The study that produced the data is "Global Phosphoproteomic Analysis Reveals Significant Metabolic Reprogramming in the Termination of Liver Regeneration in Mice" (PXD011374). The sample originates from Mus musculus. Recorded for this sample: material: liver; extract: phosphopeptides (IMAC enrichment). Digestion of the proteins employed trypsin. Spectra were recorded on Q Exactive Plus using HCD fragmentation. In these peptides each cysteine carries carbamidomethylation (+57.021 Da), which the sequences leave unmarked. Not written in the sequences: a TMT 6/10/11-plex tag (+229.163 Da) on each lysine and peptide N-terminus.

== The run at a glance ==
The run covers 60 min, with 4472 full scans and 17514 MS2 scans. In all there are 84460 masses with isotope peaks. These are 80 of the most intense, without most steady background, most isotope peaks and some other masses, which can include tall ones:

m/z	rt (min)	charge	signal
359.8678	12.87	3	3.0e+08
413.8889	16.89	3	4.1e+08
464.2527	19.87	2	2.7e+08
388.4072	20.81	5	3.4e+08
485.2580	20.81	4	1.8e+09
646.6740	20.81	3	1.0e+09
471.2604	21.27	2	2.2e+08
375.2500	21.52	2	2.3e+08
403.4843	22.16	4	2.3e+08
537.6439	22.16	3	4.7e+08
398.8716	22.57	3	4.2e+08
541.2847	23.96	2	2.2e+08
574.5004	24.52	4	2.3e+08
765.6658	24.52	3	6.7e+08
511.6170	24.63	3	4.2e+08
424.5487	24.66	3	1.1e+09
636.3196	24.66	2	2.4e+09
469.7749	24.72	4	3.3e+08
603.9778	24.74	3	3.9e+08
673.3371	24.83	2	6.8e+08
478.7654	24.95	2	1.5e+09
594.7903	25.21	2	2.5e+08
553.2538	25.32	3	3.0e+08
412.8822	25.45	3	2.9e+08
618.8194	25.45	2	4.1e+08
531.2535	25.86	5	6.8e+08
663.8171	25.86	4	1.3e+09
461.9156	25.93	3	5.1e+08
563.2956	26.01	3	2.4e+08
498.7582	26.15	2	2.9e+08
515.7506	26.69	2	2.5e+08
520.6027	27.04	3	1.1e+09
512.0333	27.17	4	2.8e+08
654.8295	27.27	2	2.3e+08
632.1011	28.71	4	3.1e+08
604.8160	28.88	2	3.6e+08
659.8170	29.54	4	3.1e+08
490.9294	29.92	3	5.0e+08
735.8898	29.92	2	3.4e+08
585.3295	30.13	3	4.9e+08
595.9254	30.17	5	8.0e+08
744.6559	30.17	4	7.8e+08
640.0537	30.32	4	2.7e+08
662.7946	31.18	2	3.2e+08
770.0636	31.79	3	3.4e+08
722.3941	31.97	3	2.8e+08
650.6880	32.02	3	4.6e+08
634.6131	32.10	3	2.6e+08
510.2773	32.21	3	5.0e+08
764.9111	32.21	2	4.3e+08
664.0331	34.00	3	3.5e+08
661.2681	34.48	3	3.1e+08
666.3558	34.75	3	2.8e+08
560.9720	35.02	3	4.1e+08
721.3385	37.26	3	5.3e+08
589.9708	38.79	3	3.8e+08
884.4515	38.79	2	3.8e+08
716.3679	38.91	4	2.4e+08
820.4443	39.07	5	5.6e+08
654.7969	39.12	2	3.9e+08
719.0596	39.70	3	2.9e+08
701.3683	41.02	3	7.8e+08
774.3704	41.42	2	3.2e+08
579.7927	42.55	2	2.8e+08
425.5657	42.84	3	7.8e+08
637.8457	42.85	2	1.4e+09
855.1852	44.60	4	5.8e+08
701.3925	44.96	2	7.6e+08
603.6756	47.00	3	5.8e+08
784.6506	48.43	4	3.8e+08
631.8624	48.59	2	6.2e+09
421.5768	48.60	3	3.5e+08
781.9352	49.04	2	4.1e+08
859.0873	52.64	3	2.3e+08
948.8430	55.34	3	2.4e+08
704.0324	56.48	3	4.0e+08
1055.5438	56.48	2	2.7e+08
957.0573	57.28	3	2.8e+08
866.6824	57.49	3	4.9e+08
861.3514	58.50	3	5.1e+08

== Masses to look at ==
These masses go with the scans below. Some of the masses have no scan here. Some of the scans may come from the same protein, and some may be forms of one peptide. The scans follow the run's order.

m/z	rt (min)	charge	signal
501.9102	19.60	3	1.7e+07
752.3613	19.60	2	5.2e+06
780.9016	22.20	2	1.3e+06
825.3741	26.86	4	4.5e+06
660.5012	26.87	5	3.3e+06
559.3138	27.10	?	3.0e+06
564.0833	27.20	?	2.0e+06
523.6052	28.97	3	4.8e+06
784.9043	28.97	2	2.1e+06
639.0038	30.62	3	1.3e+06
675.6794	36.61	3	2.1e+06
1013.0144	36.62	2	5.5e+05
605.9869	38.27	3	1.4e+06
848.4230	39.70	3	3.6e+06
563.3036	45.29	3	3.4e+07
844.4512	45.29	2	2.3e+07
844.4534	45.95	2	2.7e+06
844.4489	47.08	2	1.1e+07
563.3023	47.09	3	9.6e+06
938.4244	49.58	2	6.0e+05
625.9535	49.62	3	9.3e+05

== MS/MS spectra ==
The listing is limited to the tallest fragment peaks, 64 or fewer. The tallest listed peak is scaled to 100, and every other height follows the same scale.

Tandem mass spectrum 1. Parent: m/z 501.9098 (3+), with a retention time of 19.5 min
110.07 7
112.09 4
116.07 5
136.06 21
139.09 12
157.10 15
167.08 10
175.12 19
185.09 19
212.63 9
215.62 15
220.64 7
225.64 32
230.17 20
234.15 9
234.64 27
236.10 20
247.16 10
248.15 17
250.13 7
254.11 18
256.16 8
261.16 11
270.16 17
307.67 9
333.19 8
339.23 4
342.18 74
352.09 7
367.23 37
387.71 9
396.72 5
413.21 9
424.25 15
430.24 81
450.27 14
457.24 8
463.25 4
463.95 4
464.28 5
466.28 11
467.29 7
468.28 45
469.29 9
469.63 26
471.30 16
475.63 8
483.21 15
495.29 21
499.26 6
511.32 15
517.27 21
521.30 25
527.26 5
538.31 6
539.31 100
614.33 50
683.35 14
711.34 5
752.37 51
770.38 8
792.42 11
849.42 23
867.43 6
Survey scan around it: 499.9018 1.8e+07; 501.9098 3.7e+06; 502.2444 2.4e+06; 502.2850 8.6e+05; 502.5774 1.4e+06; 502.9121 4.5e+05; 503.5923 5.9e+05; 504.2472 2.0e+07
First choice: HTAPSS(ph)PSPGTR
Assignment confidence: 0.98
Competing matches: n/a
Ion assignments: 539.31 is b3 | 430.24 is y4 | 342.18 is y7-H3PO4++ | 614.33 is y6 | 468.28 is b2 | 367.23 is b1 | 225.64 is b2-H2O++ | 234.64 is b2++ | 521.30 is b3-H2O | 517.27 is y5 | 230.17 is whole tag | 175.12 is y1 | 185.09 is int PS | 270.16 is b3++ | 511.32 is a3 | 157.10 is int PS-CO | 215.62 is y4++ | 483.21 is y9++ | 450.27 is b2-H2O | 683.35 is y7-H3PO4 | 261.16 is b3-H2O++ | 792.42 is b6-H3PO4 | 167.08 is int PS-H2O | 413.21 is y4-NH3 | 307.67 is y6++ | 770.38 is y8-H3PO4 | 333.19 is y3 | 110.07 is imm H | 352.09 is int PSS(ph) | 250.13 is y5-H2O++ | 867.43 is y9-H3PO4 | 499.26 is y5-H2O | 396.72 is b6-H3PO4++ | 112.09 is imm R-NH3 | 339.23 is a1

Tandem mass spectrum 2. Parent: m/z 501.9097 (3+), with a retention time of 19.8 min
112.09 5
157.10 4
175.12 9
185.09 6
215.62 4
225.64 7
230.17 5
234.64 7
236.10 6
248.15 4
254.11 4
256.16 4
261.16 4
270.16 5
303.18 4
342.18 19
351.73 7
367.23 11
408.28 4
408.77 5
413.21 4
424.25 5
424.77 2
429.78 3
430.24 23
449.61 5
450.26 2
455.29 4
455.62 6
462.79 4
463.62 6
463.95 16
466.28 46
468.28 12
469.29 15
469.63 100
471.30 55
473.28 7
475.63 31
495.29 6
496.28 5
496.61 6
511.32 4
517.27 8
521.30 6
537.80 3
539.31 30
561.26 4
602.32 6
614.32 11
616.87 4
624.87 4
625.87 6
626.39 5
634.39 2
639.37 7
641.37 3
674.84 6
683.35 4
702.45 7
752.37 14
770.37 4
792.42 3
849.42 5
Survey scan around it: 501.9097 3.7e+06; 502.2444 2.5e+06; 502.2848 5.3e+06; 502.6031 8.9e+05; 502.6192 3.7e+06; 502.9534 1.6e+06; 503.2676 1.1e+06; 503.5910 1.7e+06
The same precursor as scan 1 and at about the same time. Shared peaks include that scan's b2++, b3, b3++, y1, y4, y4++, y5 and y6.
First choice: HTAPSS(ph)PSPGTR
Assignment confidence: 0.95
Competing matches: n/a
Ion assignments: 539.31 is b3 | 430.24 is y4 | 342.18 is y7-H3PO4++ | 468.28 is b2 | 367.23 is b1 | 614.32 is y6 | 175.12 is y1 | 517.27 is y5 | 234.64 is b2++ | 225.64 is b2-H2O++ | 521.30 is b3-H2O | 270.16 is b3++ | 230.17 is whole tag | 112.09 is imm R-NH3 | 683.35 is y7-H3PO4 | 215.62 is y4++ | 770.37 is y8-H3PO4 | 413.21 is y4-NH3 | 261.16 is b3-H2O++ | 511.32 is a3 | 792.42 is b6-H3PO4 | 450.26 is b2-H2O

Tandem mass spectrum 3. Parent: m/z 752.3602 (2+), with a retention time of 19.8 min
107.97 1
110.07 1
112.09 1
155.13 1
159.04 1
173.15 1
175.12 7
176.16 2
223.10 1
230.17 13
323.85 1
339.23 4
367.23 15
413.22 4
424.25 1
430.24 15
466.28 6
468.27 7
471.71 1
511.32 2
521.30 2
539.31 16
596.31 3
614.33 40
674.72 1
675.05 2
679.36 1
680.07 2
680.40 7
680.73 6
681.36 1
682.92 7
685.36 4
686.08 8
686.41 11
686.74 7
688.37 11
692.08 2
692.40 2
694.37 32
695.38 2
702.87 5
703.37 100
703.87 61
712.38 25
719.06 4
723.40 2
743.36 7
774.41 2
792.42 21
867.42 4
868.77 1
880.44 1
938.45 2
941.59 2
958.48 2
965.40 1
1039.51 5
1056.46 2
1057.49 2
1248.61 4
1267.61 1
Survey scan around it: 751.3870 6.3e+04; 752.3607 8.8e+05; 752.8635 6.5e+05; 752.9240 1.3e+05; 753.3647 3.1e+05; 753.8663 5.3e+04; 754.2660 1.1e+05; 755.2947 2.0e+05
Same neutral mass as scan 2, in a different charge state and at about the same time. The peaks in common include scan 2's b1, b2, b3, y1, y4 and y6.
First choice: HTAPSS(ph)PSPGTR
Assignment confidence: 0.98
Competing matches: n/a
Ion assignments: 703.37 is precursor-H3PO4++ | 614.33 is y6 | 792.42 is b6-H3PO4 | 539.31 is b3 | 430.24 is y4 | 367.23 is b1 | 230.17 is whole tag | 175.12 is y1 | 468.27 is b2 | 1039.51 is y11-H3PO4 | 867.42 is y9-H3PO4 | 413.22 is y4-NH3 | 339.23 is a1 | 596.31 is y6-H2O | 1056.46 is b8-H2O | 521.30 is b3-H2O | 511.32 is a3 | 723.40 is b5 | 965.40 is y9 | 112.09 is imm R-NH3 | 110.07 is imm H

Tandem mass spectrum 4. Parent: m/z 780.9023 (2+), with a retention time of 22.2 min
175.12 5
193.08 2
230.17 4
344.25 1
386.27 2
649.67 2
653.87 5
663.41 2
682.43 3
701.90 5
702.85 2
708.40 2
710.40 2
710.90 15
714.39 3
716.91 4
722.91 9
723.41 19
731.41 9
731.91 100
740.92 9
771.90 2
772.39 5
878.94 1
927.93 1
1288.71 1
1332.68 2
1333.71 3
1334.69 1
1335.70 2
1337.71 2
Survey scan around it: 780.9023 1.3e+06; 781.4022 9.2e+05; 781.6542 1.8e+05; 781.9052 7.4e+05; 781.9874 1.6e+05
First choice: RS(ph)SEEMKR
Assignment confidence: 0.50
Competing matches: RSS(ph)EEMKR (0.40)
Positional isomers that this scan does not fully resolve.
Ion assignments (first sequence): 731.91 is precursor-H3PO4++ | 175.12 is y1 | 772.39 is precursor-NH3++ | 230.17 is whole tag | 771.90 is precursor-H2O++ | 663.41 is y3 | 386.27 is b1 | 1288.71 is b7-H3PO4

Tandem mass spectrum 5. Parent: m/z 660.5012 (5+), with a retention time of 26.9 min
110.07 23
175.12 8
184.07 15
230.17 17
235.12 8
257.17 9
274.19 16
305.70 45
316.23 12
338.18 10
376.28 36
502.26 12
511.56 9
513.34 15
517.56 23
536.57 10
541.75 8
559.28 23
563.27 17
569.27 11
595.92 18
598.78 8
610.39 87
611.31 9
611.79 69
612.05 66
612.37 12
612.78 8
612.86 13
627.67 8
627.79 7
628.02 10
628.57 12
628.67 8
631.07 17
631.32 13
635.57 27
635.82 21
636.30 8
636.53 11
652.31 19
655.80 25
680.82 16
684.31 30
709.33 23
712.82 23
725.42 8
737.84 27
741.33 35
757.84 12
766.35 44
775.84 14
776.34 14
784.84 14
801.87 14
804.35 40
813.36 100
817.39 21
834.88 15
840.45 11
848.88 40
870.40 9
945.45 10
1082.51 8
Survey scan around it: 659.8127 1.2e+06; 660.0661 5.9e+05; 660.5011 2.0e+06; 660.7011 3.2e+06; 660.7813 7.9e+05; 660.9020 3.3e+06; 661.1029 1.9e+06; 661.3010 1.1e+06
First choice: TENAGDQHGGGGGGGSGAAGGGGGENYDDPHK
Assignment confidence: 0.98
Competing matches: n/a
Ion assignments: 813.36 is b17++ | 610.39 is y3 | 305.70 is y3++ | 766.35 is y13++ | 804.35 is b17-H2O++ | 848.88 is b18++ | 376.28 is y1 | 741.33 is b15++ | 684.31 is b13++ | 737.84 is y12++ | 655.80 is b12++ | 559.28 is y7++ | 110.07 is imm H | 712.82 is b14++ | 709.33 is y11++ | 817.39 is b6 | 652.31 is y9++ | 230.17 is whole tag | 680.82 is y10++ | 513.34 is y2 | 776.34 is b16-NH3++ | 801.87 is y14++ | 784.84 is b16++ | 775.84 is b16-H2O++ | 502.26 is y6++ | 757.84 is y13-NH3++ | 945.45 is b7 | 257.17 is y2++ | 1082.51 is b8 | 725.42 is y4 | 235.12 is int PH | 598.78 is b10++ | 541.75 is b8++

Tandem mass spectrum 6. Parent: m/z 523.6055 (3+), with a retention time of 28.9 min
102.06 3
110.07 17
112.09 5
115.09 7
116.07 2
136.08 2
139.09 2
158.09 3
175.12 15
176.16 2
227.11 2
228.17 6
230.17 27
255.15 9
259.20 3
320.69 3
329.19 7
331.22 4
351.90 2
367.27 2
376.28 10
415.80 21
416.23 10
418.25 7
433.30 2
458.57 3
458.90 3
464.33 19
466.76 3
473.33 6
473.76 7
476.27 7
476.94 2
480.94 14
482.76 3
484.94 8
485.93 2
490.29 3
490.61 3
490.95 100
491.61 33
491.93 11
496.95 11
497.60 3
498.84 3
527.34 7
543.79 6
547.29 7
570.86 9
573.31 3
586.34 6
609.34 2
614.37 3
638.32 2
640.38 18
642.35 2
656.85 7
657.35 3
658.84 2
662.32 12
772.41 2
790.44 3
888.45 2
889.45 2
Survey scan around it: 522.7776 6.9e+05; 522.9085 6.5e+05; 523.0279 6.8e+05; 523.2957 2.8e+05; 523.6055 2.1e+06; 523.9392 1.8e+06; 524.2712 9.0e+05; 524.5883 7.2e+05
First choice: TSS(ph)TSRPASLPR
Assignment confidence: 0.40
Competing matches: TSSTS(ph)RPASLPR (0.30); TSST(ph)SRPASLPR (0.15); another sequence or form (0.15)
Positional isomers that this scan does not fully resolve.
Ion assignments (first sequence): 490.95 is precursor-H3PO4+++ | 230.17 is whole tag | 640.38 is y6 | 175.12 is y1 | 416.23 is b6-H3PO4++ | 255.15 is y2-NH3 | 418.25 is b2 | 543.79 is b9-H3PO4++ | 112.09 is imm R-NH3 | 331.22 is b1 | 158.09 is y1-NH3 | 320.69 is y6++

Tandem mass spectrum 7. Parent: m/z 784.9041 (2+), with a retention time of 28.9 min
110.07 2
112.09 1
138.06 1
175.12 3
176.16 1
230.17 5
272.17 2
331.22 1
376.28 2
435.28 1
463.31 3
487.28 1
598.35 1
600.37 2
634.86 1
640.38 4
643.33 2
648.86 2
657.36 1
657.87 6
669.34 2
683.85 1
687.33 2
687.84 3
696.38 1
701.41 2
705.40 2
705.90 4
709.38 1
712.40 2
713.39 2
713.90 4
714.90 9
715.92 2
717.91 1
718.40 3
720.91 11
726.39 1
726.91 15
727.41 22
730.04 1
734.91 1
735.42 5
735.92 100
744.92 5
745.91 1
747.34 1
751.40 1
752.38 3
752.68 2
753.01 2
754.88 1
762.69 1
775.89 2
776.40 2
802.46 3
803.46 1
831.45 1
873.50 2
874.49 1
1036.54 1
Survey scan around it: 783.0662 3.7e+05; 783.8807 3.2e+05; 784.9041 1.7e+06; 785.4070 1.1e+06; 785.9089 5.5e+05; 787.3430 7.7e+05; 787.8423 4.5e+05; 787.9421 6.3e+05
First choice: TS(ph)STSRPASLPR
Assignment confidence: 0.35
Competing matches: TSS(ph)TSRPASLPR (0.25); TSSTS(ph)RPASLPR (0.20); TSST(ph)SRPASLPR (0.05); another sequence or form (0.15)
Positional isomers that this scan does not fully resolve.
Ion assignments (first sequence): 735.92 is precursor-H3PO4++ | 230.17 is whole tag | 640.38 is y6 | 175.12 is y1 | 776.40 is precursor-NH3++ | 272.17 is y2 | 775.89 is precursor-H2O++ | 648.86 is b11-H3PO4++ | 331.22 is b1 | 487.28 is b3-H3PO4 | 831.45 is b6-H3PO4

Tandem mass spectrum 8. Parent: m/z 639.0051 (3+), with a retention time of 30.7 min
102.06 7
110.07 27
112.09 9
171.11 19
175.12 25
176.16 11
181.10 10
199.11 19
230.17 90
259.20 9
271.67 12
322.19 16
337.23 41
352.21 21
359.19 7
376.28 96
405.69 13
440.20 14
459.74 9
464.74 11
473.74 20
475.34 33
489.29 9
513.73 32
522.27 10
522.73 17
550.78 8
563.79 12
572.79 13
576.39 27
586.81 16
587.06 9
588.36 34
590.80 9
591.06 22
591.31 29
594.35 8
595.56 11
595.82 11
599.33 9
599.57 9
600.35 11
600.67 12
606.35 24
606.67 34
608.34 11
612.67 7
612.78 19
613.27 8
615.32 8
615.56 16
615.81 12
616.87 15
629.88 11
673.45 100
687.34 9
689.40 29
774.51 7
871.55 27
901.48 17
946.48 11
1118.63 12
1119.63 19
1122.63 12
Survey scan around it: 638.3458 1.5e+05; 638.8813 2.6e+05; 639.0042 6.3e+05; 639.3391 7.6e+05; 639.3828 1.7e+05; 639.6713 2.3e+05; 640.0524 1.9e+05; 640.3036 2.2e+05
First choice: RSS(ph)TSSEPTPTVK
Assignment confidence: 0.70
Competing matches: RS(ph)STSSEPTPTVK (0.25); RSST(ph)SSEPTPTVK (0.05)
Positional isomers that this scan does not fully resolve.
Ion assignments (first sequence): 673.45 is y4 | 376.28 is y1 | 230.17 is whole tag | 337.23 is y4++ | 475.34 is y2 | 513.73 is b7-H2O++ | 576.39 is y3 | 871.55 is y6 | 606.35 is precursor-H3PO4+++ | 473.74 is b7-H3PO4++ | 612.78 is b9-H2O++ | 199.11 is int PT | 171.11 is int PT-CO | 322.19 is b4-H3PO4++ | 405.69 is b5-H2O++ | 572.79 is b9-H3PO4++ | 271.67 is b3-H3PO4++ | 946.48 is b7-H3PO4 | 522.27 is b8-H3PO4++ | 181.10 is int PT-H2O | 112.09 is imm R-NH3 | 613.27 is b9-NH3++ | 102.06 is imm E
Likely co-fragmented peptide: GTTVTPDK/2 at m/z 638.88, with 489.29 is b3 | 588.36 is b4 | 689.40 is b5 | 901.48 is b7

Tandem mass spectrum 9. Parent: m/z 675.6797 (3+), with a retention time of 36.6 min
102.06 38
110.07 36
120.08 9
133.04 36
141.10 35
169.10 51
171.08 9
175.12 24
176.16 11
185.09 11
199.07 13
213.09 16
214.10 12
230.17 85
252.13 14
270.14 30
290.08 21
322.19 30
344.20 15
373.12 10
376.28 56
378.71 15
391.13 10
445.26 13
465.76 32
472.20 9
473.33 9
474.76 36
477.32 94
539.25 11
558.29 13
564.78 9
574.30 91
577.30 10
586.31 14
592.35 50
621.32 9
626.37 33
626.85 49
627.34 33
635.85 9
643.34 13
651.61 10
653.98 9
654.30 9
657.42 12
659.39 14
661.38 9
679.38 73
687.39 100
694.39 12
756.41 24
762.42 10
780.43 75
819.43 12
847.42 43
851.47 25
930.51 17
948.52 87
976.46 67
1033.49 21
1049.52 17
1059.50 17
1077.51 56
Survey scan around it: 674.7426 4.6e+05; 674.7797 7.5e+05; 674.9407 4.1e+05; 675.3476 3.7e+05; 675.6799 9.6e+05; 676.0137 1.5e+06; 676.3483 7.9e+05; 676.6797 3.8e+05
First choice: NTELCETPATSDTK
Assignment confidence: 0.99
Competing matches: n/a
Ion assignments: 687.39 is b4 | 477.32 is y2 | 574.30 is b3 | 948.52 is y7 | 230.17 is whole tag | 780.43 is y5 | 679.38 is y4 | 976.46 is b6 | 1077.51 is b7 | 376.28 is y1 | 169.10 is int PA | 592.35 is y3 | 847.42 is b5 | 102.06 is imm E | 133.04 is imm C(cam) | 474.76 is y7++ | 141.10 is int PA-CO | 465.76 is y7-H2O++ | 270.14 is int TPA | 851.47 is y6 | 290.08 is int CE | 1059.50 is b7-H2O | 930.51 is y7-H2O | 252.13 is int TPA-H2O | 659.39 is a4 | 445.26 is b2 | 819.43 is a5 | 391.13 is int CET | 373.12 is int CET-H2O | 762.42 is y5-H2O | 661.38 is y4-H2O | 472.20 is int PATSD

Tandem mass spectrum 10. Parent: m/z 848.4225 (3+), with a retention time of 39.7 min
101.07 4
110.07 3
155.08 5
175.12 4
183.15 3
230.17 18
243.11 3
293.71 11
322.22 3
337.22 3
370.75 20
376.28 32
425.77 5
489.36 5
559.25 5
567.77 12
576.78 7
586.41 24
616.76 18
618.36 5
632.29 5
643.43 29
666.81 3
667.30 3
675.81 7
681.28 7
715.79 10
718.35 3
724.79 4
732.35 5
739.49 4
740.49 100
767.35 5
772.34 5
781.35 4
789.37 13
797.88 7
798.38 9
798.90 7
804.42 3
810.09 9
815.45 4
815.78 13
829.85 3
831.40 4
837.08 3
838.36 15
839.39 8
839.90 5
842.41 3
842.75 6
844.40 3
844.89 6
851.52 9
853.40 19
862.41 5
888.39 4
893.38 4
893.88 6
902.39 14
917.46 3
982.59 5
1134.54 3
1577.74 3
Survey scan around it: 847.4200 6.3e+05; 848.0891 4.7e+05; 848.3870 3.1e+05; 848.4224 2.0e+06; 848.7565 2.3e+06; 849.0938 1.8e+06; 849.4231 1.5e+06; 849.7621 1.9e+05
First choice: YRS(ph)QSGEDESLNQPGPIK
Assignment confidence: 0.70
Competing matches: YRSQS(ph)GEDESLNQPGPIK (0.30)
Positional isomers that this scan does not fully resolve.
Ion assignments (first sequence): 740.49 is y5 | 376.28 is y1 | 643.43 is y4 | 586.41 is y3 | 370.75 is y5++ | 853.40 is b13-H3PO4++ | 616.76 is b8++ | 230.17 is whole tag | 838.36 is b12++ | 902.39 is b13++ | 789.37 is b12-H3PO4++ | 567.77 is b8-H3PO4++ | 293.71 is y3++ | 715.79 is b10-H2O++ | 851.52 is y6-NH3 | 675.81 is b10-H3PO4++ | 681.28 is b9++ | 842.75 is precursor-NH3+++ | 893.88 is b13-NH3++ | 618.36 is b3-H3PO4 | 772.34 is b11-H2O++ | 155.08 is int PG | 982.59 is y7 | 632.29 is b9-H3PO4++ | 489.36 is y2 | 732.35 is b11-H3PO4++ | 559.25 is b7++ | 724.79 is b10++ | 893.38 is b13-H2O++ | 243.11 is int NQ | 1577.74 is b12-H3PO4 | 1134.54 is b8-H3PO4 | 829.85 is b12-NH3++ | 842.41 is precursor-H2O+++ | 322.22 is y4++ | 844.40 is b4

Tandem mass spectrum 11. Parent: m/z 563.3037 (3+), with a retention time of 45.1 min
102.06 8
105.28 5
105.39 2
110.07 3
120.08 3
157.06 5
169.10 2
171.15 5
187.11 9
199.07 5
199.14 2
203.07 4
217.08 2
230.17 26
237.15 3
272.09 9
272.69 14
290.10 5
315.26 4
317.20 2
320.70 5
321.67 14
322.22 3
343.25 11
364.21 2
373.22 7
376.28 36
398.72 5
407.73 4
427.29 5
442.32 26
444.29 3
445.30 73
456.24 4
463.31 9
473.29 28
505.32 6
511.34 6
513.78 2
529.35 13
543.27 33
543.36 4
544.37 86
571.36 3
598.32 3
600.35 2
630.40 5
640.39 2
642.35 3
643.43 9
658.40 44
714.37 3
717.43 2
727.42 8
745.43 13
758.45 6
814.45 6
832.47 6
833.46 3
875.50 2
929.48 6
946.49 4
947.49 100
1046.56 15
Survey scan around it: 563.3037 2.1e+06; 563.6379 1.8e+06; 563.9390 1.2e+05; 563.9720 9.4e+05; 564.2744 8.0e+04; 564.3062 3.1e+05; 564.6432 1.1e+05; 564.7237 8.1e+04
First choice: LVSESSDVVS(ph)K
Assignment confidence: 0.99
Competing matches: n/a
Ion assignments: 947.49 is b7 | 544.37 is y3-H3PO4 | 445.30 is y2-H3PO4 | 658.40 is b4 | 376.28 is y1 | 543.27 is y2 | 442.32 is b2 | 230.17 is whole tag | 1046.56 is b8 | 272.69 is y3-H3PO4++ | 321.67 is y3++ | 745.43 is b5 | 529.35 is b3 | 343.25 is b1 | 272.09 is int SSD-H2O | 643.43 is y4-H3PO4 | 187.11 is int VS | 102.06 is imm E | 727.42 is b5-H2O | 929.48 is b7-H2O | 814.45 is b6-H2O | 511.34 is b3-H2O | 171.15 is int VV-CO | 630.40 is a4 | 290.10 is int SSD | 199.07 is int SE-H2O | 203.07 is int SD | 315.26 is a1 | 642.35 is y3 | 322.22 is y4-H3PO4++ | 717.43 is a5 | 217.08 is int SE | 640.39 is b4-H2O | 169.10 is int VS-H2O | 199.14 is int VV

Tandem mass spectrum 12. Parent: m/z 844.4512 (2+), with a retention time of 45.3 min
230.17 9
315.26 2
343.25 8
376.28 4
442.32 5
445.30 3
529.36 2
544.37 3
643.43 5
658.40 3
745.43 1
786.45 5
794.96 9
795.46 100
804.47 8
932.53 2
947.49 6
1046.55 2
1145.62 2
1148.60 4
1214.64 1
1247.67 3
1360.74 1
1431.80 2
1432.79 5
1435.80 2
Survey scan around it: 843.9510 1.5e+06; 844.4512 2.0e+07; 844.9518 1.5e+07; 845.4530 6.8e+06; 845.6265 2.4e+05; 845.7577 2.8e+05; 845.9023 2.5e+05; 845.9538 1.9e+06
Same neutral mass as scan 11, in a different charge state and at about the same time. The peaks in common include scan 11's b1, b2, b3, b4, b5, b7, b8 and y1.
First choice: LVSESSDVVS(ph)K
Assignment confidence: 0.99
Competing matches: n/a
Ion assignments: 795.46 is precursor-H3PO4++ | 230.17 is whole tag | 343.25 is b1 | 947.49 is b7 | 643.43 is y4-H3PO4 | 442.32 is b2 | 376.28 is y1 | 1148.60 is y9-H3PO4 | 544.37 is y3-H3PO4 | 658.40 is b4 | 1247.67 is y10-H3PO4 | 445.30 is y2-H3PO4 | 315.26 is a1 | 932.53 is y7-H3PO4 | 1046.55 is b8 | 1145.62 is b9 | 529.36 is b3 | 1214.64 is b10-H3PO4 | 745.43 is b5

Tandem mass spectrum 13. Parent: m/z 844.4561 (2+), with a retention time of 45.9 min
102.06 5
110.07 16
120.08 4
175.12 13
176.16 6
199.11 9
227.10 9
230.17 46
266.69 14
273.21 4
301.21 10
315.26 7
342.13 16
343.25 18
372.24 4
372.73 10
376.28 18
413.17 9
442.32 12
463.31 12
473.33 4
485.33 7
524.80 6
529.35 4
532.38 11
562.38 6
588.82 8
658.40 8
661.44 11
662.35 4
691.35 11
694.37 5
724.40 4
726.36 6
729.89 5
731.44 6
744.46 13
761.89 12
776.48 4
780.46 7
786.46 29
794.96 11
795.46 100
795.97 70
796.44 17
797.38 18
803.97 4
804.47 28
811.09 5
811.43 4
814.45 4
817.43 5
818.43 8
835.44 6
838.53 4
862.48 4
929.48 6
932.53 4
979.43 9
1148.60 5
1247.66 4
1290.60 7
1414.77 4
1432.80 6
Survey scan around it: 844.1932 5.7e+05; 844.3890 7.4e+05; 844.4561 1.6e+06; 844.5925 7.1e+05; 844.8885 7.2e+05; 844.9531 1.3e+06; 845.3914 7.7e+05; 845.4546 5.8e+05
The same neutral mass as scan 11, at another charge. A modification may sit on another residue here, which would move the fragments between the two sites. Shared peaks include scan 11's b1, b2, b3, b4 and y1.
First choice: LVSESS(ph)DVVSK
Assignment confidence: 0.50
Competing matches: LVSES(ph)SDVVSK (0.40)
Positional isomers that this scan does not fully resolve.
Ion assignments (first sequence): 795.46 is precursor-H3PO4++ | 230.17 is whole tag | 343.25 is b1 | 376.28 is y1 | 442.32 is b2 | 463.31 is y2 | 661.44 is y4 | 658.40 is b4 | 315.26 is a1 | 929.48 is b7-H3PO4 | 562.38 is y3 | 835.44 is precursor-H2O++ | 1148.60 is y9-H3PO4 | 102.06 is imm E | 932.53 is y7-H3PO4 | 1247.66 is y10-H3PO4 | 814.45 is b6-H3PO4 | 529.35 is b3

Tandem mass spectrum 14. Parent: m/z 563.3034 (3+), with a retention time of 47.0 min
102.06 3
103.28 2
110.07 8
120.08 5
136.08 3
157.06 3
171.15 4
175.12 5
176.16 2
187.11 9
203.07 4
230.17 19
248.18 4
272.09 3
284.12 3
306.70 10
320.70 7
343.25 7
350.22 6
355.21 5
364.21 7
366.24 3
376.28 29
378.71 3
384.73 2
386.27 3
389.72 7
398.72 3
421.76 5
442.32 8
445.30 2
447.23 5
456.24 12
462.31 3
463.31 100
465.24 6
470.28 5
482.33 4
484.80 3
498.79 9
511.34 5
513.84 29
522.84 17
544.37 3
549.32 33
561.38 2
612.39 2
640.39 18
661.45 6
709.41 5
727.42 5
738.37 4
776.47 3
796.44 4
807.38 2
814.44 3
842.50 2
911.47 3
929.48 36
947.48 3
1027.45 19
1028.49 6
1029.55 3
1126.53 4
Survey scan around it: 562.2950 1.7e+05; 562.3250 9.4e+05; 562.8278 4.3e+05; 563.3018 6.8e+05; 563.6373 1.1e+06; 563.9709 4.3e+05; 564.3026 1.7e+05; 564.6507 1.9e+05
Same neutral mass as scan 12, at another charge, but 2 min later. A modification may sit on another residue here, which would move the fragments between the two sites. The peaks in common include that scan's b1, b2 and y1.
First choice: LVS(ph)ESSDVVSK
Assignment confidence: 0.99
Competing matches: n/a
Ion assignments: 463.31 is y2 | 929.48 is b7-H3PO4 | 376.28 is y1 | 1027.45 is b7 | 230.17 is whole tag | 640.39 is b4-H3PO4 | 187.11 is int VS | 442.32 is b2 | 343.25 is b1 | 661.45 is y4 | 727.42 is b5-H3PO4 | 511.34 is b3-H3PO4 | 1126.53 is b8 | 738.37 is b4 | 203.07 is int SD | 814.44 is b6-H3PO4 | 102.06 is imm E | 776.47 is y5 | 807.38 is b5-H2O | 445.30 is y2-H2O

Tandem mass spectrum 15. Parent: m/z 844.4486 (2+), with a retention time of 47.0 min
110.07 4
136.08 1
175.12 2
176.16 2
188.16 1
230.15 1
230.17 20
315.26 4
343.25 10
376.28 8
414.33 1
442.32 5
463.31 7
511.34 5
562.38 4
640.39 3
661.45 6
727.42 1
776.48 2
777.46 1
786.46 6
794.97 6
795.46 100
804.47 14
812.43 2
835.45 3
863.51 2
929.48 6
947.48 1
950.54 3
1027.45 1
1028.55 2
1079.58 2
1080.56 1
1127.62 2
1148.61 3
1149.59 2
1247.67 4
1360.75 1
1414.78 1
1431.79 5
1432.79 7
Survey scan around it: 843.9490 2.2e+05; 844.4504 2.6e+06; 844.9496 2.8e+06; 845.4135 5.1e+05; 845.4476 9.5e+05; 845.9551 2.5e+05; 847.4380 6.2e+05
The same precursor as scan 12, but 2 min later. A modification may sit on another residue here, which would move the fragments between the two sites. Shared peaks include scan 12's b1, b2 and y1.
First choice: LVS(ph)ESSDVVSK
Assignment confidence: 0.99
Competing matches: n/a
Ion assignments: 795.46 is precursor-H3PO4++ | 230.17 is whole tag | 343.25 is b1 | 376.28 is y1 | 463.31 is y2 | 661.45 is y4 | 929.48 is b7-H3PO4 | 442.32 is b2 | 511.34 is b3-H3PO4 | 315.26 is a1 | 562.38 is y3 | 1247.67 is y10-H3PO4 | 950.54 is y7 | 1148.61 is y9-H3PO4 | 640.39 is b4-H3PO4 | 835.45 is precursor-H2O++ | 1079.58 is y8 | 1028.55 is b8-H3PO4 | 863.51 is y6 | 1127.62 is b9-H3PO4 | 776.48 is y5 | 414.33 is a2 | 727.42 is b5-H3PO4 | 1027.45 is b7

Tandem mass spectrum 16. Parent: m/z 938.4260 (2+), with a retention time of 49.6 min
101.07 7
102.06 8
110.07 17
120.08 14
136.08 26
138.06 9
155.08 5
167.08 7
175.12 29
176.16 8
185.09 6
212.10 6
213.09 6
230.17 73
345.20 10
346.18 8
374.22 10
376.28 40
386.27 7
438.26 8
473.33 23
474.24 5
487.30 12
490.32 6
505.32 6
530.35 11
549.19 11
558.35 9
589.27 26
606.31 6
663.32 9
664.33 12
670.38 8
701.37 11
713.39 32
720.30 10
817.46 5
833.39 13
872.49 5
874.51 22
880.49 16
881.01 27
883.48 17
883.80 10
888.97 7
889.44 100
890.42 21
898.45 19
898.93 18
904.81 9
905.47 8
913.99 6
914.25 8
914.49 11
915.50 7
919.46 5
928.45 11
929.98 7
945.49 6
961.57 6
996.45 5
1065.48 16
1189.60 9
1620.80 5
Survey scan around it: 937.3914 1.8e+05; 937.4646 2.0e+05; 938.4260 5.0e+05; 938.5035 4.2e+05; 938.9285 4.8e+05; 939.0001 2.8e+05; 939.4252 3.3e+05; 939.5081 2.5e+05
First choice: DEDMLYS(ph)PELAQR
Assignment confidence: 0.99
Competing matches: n/a
Ion assignments: 889.44 is precursor-H3PO4++ | 230.17 is whole tag | 713.39 is y6 | 175.12 is y1 | 589.27 is b3 | 136.08 is imm Y | 1065.48 is b7-H3PO4 | 833.39 is b5 | 487.30 is y4 | 345.20 is b1 | 374.22 is y3 | 720.30 is b4 | 1189.60 is y10-H3PO4 | 102.06 is imm E | 101.07 is imm Q | 945.49 is y8-H3PO4 | 474.24 is b2 | 996.45 is b6

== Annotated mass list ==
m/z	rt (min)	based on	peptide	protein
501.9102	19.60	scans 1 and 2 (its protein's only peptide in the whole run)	HTAPSS(ph)PSPGTR	Tgfbrap1 (rests on one peptide)
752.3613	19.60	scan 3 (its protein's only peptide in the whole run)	HTAPSS(ph)PSPGTR	Tgfbrap1 (rests on one peptide)
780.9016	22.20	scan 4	RS(ph)SEEMKR (site uncertain)	Specc1l
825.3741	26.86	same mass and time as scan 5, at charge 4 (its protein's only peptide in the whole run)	TENAGDQHGGGGGGGSGAAGGGGGENYDDPHK	Hnrnpl (rests on one peptide)
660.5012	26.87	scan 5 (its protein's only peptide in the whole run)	TENAGDQHGGGGGGGSGAAGGGGGENYDDPHK	Hnrnpl (rests on one peptide)
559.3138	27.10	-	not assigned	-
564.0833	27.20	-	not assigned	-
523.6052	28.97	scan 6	TSS(ph)TSRPASLPR (site uncertain)	Specc1l
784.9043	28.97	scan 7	TS(ph)STSRPASLPR (site uncertain)	Specc1l
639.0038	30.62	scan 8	RSS(ph)TSSEPTPTVK (site uncertain)	Specc1l
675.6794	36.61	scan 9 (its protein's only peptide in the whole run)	NTELCETPATSDTK	Ubxn4 (rests on one peptide)
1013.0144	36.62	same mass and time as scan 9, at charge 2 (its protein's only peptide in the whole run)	NTELCETPATSDTK	Ubxn4 (rests on one peptide)
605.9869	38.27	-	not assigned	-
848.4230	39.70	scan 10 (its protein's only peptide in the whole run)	YRS(ph)QSGEDESLNQPGPIK (site uncertain)	Pex1 (rests on one peptide)
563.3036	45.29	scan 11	LVSESSDVVS(ph)K	Krt8 (or a close relative)
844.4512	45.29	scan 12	LVSESSDVVS(ph)K	Krt8 (or a close relative)
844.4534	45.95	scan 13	LVSESS(ph)DVVSK (site uncertain)	Krt8 (or a close relative)
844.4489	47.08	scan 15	LVS(ph)ESSDVVSK	Krt8 (or a close relative)
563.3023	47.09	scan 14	LVS(ph)ESSDVVSK	Krt8 (or a close relative)
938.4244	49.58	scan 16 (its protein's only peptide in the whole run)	DEDMLYS(ph)PELAQR	Wbp11 (rests on one peptide)
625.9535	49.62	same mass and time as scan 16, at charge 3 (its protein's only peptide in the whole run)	DEDMLYS(ph)PELAQR	Wbp11 (rests on one peptide)

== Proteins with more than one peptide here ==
- Scans 4, 6, 7 and 8: 3 peptides of Cytospin-A (Specc1l, Q2KN98). These scans cover residues 831-843, 921-932 and 947-954 of its 1118 residues.